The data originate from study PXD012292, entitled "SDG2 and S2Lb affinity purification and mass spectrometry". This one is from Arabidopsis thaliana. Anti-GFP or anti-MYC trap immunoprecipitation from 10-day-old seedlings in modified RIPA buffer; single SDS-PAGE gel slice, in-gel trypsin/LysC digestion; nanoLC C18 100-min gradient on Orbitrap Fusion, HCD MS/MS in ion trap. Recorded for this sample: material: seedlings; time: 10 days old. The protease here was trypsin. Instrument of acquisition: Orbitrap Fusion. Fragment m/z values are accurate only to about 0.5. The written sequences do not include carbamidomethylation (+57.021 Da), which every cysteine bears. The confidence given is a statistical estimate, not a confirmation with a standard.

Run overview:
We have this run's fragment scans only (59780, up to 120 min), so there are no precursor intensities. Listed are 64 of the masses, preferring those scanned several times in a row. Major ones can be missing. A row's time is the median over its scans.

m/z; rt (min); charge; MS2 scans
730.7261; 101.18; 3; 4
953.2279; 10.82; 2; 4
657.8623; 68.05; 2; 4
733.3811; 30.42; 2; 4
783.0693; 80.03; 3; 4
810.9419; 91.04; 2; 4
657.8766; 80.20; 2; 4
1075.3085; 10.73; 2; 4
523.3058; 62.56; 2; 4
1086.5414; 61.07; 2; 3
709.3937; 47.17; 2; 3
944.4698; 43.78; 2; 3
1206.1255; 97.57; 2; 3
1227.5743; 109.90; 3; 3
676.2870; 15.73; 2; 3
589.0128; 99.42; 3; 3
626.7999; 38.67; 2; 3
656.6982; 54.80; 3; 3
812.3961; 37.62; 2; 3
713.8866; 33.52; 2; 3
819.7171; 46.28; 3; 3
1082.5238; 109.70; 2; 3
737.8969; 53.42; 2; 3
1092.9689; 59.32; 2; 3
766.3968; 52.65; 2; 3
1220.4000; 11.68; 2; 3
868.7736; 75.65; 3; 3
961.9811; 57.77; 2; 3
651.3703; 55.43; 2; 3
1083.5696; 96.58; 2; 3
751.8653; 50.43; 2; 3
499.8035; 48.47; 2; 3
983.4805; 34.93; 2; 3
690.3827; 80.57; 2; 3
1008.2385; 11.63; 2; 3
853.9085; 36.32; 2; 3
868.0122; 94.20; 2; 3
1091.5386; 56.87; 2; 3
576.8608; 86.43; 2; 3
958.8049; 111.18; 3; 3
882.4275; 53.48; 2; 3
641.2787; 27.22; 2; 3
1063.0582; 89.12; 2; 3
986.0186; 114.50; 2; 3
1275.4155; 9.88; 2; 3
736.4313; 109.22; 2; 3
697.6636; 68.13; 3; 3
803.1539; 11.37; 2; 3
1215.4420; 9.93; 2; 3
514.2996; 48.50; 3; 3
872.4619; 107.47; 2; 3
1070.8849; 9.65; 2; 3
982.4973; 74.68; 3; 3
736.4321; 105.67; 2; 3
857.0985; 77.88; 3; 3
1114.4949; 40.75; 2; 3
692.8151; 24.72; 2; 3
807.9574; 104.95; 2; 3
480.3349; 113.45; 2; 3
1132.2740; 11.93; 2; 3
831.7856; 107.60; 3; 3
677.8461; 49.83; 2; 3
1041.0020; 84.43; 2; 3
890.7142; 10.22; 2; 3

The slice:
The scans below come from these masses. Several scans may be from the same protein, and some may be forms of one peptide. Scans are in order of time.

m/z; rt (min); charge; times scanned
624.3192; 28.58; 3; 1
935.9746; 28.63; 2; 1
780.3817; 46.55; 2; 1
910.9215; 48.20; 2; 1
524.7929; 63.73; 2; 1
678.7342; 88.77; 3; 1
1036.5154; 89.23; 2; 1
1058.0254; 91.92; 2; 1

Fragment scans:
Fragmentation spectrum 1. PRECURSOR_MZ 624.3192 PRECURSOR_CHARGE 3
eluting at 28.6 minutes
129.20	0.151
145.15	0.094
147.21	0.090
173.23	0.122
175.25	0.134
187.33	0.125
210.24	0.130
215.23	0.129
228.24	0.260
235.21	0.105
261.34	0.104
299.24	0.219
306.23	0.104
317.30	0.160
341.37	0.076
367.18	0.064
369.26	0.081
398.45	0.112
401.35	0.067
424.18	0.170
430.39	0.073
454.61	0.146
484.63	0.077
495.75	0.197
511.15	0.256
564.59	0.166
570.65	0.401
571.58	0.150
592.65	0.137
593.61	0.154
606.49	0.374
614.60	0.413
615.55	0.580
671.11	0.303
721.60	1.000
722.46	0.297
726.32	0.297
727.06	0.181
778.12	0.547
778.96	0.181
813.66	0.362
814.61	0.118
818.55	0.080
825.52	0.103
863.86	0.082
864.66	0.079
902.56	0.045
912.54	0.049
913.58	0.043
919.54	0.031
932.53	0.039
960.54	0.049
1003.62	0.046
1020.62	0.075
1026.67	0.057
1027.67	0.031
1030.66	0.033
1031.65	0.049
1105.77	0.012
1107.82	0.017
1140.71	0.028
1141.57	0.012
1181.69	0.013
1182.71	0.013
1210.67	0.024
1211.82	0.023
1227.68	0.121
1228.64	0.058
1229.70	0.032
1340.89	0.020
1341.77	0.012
Top hit: GSTAITISNNYLTHHNK
Confidence: 99%
Competing matches: none close
From: Probable pectate lyase 22 (At5g63180, Q93Z25)
Ions assigned:
ion	m/z
y12²⁺	721.60
y13²⁺	778.12
y10²⁺	614.60
y9²⁺	570.65
y14²⁺	813.66
y11²⁺	671.11
b3-H2O	228.24
b4-H2O	299.24
b4	317.30
y1-H2O	129.20
y10	1227.68
y3	398.45
y2	261.34
b2	145.15
y1	147.21
y15²⁺	863.86
b5	430.39
y10 iso1	1228.64
y8	1026.67
y7	912.54
y8 iso1	1027.67
y9	1140.71
y9 iso1	1141.57

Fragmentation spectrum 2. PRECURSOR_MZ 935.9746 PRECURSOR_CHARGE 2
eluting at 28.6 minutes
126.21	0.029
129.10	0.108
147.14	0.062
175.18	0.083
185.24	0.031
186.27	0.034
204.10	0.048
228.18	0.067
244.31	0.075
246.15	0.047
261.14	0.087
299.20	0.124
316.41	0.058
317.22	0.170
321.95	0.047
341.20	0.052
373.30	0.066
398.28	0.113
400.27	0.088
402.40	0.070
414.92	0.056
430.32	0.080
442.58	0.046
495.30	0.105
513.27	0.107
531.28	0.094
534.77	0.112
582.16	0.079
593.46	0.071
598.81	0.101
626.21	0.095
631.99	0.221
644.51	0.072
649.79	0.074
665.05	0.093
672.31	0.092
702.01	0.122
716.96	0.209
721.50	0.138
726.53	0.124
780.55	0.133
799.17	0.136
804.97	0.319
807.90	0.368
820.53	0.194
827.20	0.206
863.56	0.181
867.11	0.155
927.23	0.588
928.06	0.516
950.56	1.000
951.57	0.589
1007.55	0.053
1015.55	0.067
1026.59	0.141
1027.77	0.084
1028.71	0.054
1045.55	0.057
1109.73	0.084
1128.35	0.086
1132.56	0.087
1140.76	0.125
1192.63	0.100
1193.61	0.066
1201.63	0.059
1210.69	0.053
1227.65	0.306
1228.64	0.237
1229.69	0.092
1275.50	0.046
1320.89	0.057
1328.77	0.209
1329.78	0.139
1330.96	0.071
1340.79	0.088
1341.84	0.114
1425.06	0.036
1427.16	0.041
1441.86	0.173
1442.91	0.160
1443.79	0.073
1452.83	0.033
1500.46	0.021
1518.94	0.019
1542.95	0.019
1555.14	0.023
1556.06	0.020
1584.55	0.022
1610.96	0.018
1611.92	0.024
The same neutral mass as scan 1, in a different charge state and at about the same time. The peaks in common include that scan's b5, y1, y2, y3, y8, y9, y10 and y12²⁺.
Top hit: GSTAITISNNYLTHHNK
Confidence: 98%
Competing matches: none close
From: Probable pectate lyase 22 (At5g63180, Q93Z25)
Ions assigned:
ion	m/z
prec-H2O²⁺	927.23
y10	1227.65
y10 iso1	1228.64
y12	1441.86
b4	317.22
y12 iso1	1442.91
y8	1026.59
y12²⁺	721.50
y9	1140.76
b4-H2O	299.20
y3	398.28
y1-H2O	129.10
b6-H2O	513.27
b6	531.28
y11	1340.79
y2	261.14
y8 iso1	1027.77
b5	430.32
y2-NH3	244.31
b7	644.51
a5	402.40
b3-H2O	228.18
y1	147.14
y10-NH3	1210.69
b3	246.15
b15	1610.96

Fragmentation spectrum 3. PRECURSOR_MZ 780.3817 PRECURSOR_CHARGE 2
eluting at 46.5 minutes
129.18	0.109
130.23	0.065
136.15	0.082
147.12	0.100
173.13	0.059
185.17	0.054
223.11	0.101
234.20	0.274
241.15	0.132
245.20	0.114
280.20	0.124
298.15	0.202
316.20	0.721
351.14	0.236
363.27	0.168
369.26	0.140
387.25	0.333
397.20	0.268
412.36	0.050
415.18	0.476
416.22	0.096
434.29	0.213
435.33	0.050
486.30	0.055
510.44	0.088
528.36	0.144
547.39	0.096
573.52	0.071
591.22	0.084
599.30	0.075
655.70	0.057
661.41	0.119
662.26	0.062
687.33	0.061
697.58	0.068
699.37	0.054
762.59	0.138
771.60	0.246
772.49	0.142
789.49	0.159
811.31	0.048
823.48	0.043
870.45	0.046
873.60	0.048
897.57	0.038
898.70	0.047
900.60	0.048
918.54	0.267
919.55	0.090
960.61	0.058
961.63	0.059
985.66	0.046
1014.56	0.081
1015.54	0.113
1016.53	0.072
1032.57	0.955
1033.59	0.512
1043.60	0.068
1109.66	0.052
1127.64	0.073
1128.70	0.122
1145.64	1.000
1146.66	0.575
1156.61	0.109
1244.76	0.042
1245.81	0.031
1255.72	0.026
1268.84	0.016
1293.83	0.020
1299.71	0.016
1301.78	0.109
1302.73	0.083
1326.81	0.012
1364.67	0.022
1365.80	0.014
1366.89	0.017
Top hit: EDAVLNEEGSIDIR
Confidence: 65%
Competing matches: EDVALNEEGSIDIR (confidence 10%); another sequence or form (confidence 25%)
The order of two neighbouring residues is in doubt.
Ions assigned (best match):
ion	m/z
y10	1145.64
y9	1032.57
b3	316.20
y10 iso1	1146.66
y9 iso1	1033.59
b4	415.18
a4	387.25
b4-H2O	397.20
y8	918.54
prec-H2O²⁺	771.60
b3-H2O	298.15
y7	789.49
b5	528.36
y10-NH3	1128.70
b2	245.20
y9-NH3	1015.54
b4 iso1	416.22
y8 iso1	919.55
b5-H2O	510.44
y9-H2O	1014.56
y10-H2O	1127.64
y10²⁺	573.52
y11	1244.76
y11 iso1	1245.81
b12-NH3	1255.72

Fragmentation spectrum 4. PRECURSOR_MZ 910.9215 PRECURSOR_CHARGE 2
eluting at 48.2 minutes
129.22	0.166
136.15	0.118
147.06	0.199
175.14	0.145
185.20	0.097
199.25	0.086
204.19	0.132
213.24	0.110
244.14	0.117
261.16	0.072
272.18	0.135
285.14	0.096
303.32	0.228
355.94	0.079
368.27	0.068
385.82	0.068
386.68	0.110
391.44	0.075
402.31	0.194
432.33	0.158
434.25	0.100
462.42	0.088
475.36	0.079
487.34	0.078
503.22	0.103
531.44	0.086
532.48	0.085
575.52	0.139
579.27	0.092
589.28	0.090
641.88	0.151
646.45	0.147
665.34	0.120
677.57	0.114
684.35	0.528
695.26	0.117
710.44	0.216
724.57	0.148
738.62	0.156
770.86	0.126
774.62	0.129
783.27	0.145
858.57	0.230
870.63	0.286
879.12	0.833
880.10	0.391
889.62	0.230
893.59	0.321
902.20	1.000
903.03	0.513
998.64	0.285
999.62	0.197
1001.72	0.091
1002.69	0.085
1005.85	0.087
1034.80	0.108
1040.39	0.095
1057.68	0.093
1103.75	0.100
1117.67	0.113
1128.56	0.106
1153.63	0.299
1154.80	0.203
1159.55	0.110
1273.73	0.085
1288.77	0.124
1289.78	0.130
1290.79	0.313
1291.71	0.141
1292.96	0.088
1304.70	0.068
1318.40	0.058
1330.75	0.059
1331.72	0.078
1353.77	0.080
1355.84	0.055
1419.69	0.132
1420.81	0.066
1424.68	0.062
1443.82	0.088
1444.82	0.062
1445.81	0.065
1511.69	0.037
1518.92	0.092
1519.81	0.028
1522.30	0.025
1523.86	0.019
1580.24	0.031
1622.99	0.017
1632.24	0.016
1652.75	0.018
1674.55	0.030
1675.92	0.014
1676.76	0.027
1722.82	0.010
Top hit: [+42.0106]-LM[+15.9949]EVHGDYTAEDVGVK
Confidence: 30%
Competing matches: another sequence or form (confidence 70%)
From: Small ribosomal subunit protein eS1y (RPS3AB, Q42262), if the peptide is right
Ions assigned:
ion	m/z
prec-H2O²⁺	902.20
y12	1290.79
y11	1153.63
y3 or b2	303.32
b12²⁺	710.44
y11 iso1	1154.80
y1	147.06
y4	402.31
y1-H2O	129.22
b3	432.33
y6	646.45
y12 iso1	1291.71
b12	1419.69
Y immonium	136.15
a4	503.22
b2-H2O or y3-H2O	285.14
y14 or b13	1518.92
b4	531.44
y12-NH3	1273.73
b11	1304.70
b12 iso1	1420.81

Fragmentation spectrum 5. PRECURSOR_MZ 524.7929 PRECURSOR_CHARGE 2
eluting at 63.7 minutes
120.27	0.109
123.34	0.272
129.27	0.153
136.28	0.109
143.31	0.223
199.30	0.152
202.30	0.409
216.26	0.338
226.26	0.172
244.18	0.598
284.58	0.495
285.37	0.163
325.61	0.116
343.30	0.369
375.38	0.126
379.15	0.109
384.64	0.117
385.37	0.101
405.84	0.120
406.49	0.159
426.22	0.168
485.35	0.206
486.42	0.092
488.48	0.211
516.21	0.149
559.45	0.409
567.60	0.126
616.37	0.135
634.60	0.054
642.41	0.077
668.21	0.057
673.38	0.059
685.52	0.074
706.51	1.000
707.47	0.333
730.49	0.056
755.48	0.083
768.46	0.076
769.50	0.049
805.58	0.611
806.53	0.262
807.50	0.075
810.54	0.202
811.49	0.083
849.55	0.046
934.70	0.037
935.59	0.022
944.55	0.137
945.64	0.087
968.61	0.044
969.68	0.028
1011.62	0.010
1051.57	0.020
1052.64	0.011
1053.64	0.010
Top hit: NEVFALLSR
Confidence: 99%
Competing matches: none close
From: Sucrose synthase 4 (SUS4, Q9LXL5)
Ions assigned:
ion	m/z
y6	706.51
y7	805.58
b2	244.18
y5	559.45
b3	343.30
a2	216.26
y6 iso1	707.47
y7 iso1	806.53
y4	488.48
b2-H2O	226.26
y3	375.38
F immonium	120.27
y8	934.70
y8 iso1	935.59

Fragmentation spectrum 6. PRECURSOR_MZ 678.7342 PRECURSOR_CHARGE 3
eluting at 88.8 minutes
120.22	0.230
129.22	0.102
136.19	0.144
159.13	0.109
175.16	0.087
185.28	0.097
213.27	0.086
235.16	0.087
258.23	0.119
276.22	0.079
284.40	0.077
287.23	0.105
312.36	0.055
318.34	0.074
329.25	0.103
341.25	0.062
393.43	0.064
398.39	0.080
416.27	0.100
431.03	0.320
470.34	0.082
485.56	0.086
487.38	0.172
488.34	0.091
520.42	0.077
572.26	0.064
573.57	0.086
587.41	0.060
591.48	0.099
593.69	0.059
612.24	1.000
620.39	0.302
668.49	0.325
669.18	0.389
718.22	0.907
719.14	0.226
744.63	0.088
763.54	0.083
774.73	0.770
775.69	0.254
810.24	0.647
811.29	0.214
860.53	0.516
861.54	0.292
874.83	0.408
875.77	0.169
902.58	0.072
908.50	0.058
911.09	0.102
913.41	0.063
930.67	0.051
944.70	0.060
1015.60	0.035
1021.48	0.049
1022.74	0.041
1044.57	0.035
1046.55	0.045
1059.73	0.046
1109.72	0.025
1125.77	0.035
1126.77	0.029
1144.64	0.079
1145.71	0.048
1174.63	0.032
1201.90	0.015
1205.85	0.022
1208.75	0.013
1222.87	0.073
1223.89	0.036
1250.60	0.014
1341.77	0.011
Top hit: SAQEAIVLPPFVALAVRPR
Confidence: 99%
Competing matches: none close
From: Sucrose synthase 4 (SUS4, Q9LXL5)
Ions assigned:
ion	m/z
y11²⁺	612.24
y13²⁺	718.22
y14²⁺	774.73
y15²⁺	810.24
y16²⁺	874.83
y12²⁺	668.49
F immonium	120.22
b5	487.38
b2	159.13
b3	287.23
b4	416.27
y1	175.16
b5-NH3	470.34
b4-H2O	398.39
y11	1222.87
b18²⁺	930.67
y11 iso1	1223.89
y10	1125.77
y10 iso1	1126.77
y11-NH3	1205.85

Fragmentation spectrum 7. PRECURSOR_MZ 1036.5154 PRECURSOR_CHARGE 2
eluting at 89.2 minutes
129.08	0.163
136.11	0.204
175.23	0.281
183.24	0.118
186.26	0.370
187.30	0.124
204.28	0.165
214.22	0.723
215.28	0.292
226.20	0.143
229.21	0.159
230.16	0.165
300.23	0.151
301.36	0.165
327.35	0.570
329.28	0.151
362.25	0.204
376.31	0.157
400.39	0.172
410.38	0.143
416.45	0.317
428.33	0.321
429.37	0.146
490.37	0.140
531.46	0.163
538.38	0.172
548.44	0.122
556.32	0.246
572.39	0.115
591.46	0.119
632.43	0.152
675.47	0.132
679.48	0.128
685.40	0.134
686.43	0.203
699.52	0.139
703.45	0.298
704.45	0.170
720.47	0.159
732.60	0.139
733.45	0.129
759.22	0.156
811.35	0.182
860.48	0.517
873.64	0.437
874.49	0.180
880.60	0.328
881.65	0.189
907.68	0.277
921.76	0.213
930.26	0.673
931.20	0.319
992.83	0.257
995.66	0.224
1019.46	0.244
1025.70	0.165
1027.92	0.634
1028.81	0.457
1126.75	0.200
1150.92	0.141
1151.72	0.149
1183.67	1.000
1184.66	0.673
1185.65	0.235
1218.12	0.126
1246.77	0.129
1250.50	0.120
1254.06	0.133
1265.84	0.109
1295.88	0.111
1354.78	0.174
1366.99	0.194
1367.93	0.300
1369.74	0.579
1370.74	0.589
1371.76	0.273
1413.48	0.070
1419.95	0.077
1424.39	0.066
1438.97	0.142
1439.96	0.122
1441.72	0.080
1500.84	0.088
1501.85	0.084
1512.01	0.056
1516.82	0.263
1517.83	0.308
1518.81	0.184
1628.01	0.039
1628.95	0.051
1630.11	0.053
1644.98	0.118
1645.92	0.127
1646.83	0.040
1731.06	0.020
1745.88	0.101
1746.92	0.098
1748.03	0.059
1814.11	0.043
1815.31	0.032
Top hit: NVLTQFWGMDFTTDKLR
Confidence: 99%
Competing matches: none close
From: Small ribosomal subunit protein eS1y (RPS3AB, Q42262)
Ions assigned:
ion	m/z
y10	1183.67
b2	214.22
y15²⁺	930.26
y10 iso1	1184.66
prec-H2O²⁺	1027.92
y11 iso1	1370.74
y11	1369.74
b3	327.35
y14²⁺	873.64
a2	186.26
y7	880.60
b4	428.33
y3	416.45
y12 iso1	1517.83
b6	703.45
y1	175.23
y12	1516.82
b5	556.32
y8	995.66
b6-NH3	686.43
y9	1126.75
y7 iso1	881.65
a4	400.39
b5-H2O	538.38
b6 iso1	704.45
y4	531.46
y12²⁺	759.22
y5	632.43
b4-H2O	410.38
b6-H2O or y11²⁺	685.40
a6	675.47
y13 iso1	1645.92
y13	1644.98
y14	1745.88
y14 iso1	1746.92
a14	1628.95
y13-NH3	1628.01

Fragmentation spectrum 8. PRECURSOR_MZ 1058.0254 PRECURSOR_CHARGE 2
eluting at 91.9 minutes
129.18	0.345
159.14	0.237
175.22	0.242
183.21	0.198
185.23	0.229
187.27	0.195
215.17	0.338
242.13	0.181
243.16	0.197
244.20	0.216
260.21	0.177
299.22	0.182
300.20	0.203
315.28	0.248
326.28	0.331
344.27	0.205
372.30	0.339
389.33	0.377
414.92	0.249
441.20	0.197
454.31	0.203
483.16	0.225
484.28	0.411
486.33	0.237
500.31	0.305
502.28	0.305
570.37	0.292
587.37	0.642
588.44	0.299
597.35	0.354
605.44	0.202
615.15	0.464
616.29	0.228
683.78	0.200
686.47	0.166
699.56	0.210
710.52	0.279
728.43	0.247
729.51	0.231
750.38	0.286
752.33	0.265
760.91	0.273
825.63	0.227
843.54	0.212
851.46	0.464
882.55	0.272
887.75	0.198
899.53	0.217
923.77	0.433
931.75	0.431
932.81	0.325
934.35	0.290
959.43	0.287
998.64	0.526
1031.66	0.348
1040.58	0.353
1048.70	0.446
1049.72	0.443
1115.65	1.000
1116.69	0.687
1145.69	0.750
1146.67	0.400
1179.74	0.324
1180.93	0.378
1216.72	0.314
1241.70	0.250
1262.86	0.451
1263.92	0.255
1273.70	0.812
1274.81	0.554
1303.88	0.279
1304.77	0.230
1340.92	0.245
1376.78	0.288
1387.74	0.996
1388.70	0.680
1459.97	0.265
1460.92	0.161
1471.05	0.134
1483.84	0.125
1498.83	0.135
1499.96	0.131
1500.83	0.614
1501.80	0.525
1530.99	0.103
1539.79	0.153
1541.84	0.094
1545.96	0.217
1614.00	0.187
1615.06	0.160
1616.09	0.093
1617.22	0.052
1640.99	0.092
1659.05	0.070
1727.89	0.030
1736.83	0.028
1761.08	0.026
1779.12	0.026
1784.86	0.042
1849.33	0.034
Top hit: SEGDLLLNGAFFTYSGAGPAK
Confidence: 99%
Competing matches: none close
From: Probable pectate lyase 22 (At5g63180, Q93Z25)
Ions assigned:
ion	m/z
y14	1387.74
y13	1273.70
y11	1145.69
y14 iso1	1388.70
y7	587.37
y15	1500.83
y13 iso1	1274.81
y10	998.64
y15 iso1	1501.80
y9	851.46
b5-H2O	484.28
y11 iso1	1146.67
b4	389.33
b6-H2O	597.35
y1-H2O	129.18
y4	372.30
y12	1216.72
y6	500.31
b5	502.28
y7 iso1	588.44
y7-NH3	570.37
y8	750.38
b7-H2O	710.52
b9-NH3	882.55
y3	315.28
b7	728.43
b9	899.53
y16	1614.00
y16 iso1	1615.06
y15-NH3	1483.84

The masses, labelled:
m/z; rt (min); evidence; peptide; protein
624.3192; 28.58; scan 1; GSTAITISNNYLTHHNK; At5g63180
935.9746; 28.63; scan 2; GSTAITISNNYLTHHNK; At5g63180
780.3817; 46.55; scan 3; EDAVLNEEGSIDIR (uncertain); -
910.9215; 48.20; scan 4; [+42.0106]-LM[+15.9949]EVHGDYTAEDVGVK (only a guess); RPS3AB, if the peptide is right
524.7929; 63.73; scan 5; NEVFALLSR; SUS4
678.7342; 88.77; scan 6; SAQEAIVLPPFVALAVRPR; SUS4
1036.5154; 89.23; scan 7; NVLTQFWGMDFTTDKLR; RPS3AB
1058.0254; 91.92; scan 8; SEGDLLLNGAFFTYSGAGPAK; At5g63180

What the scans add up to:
- Scans 1, 2 and 8: 2 peptides of Probable pectate lyase 22 (At5g63180, Q93Z25). These scans cover residues 260-276 and 376-396 of its 432 residues.
- Scans 5 and 6: 2 peptides of Sucrose synthase 4 (SUS4, Q9LXL5). These scans cover residues 27-35 and 75-93 of its 808 residues.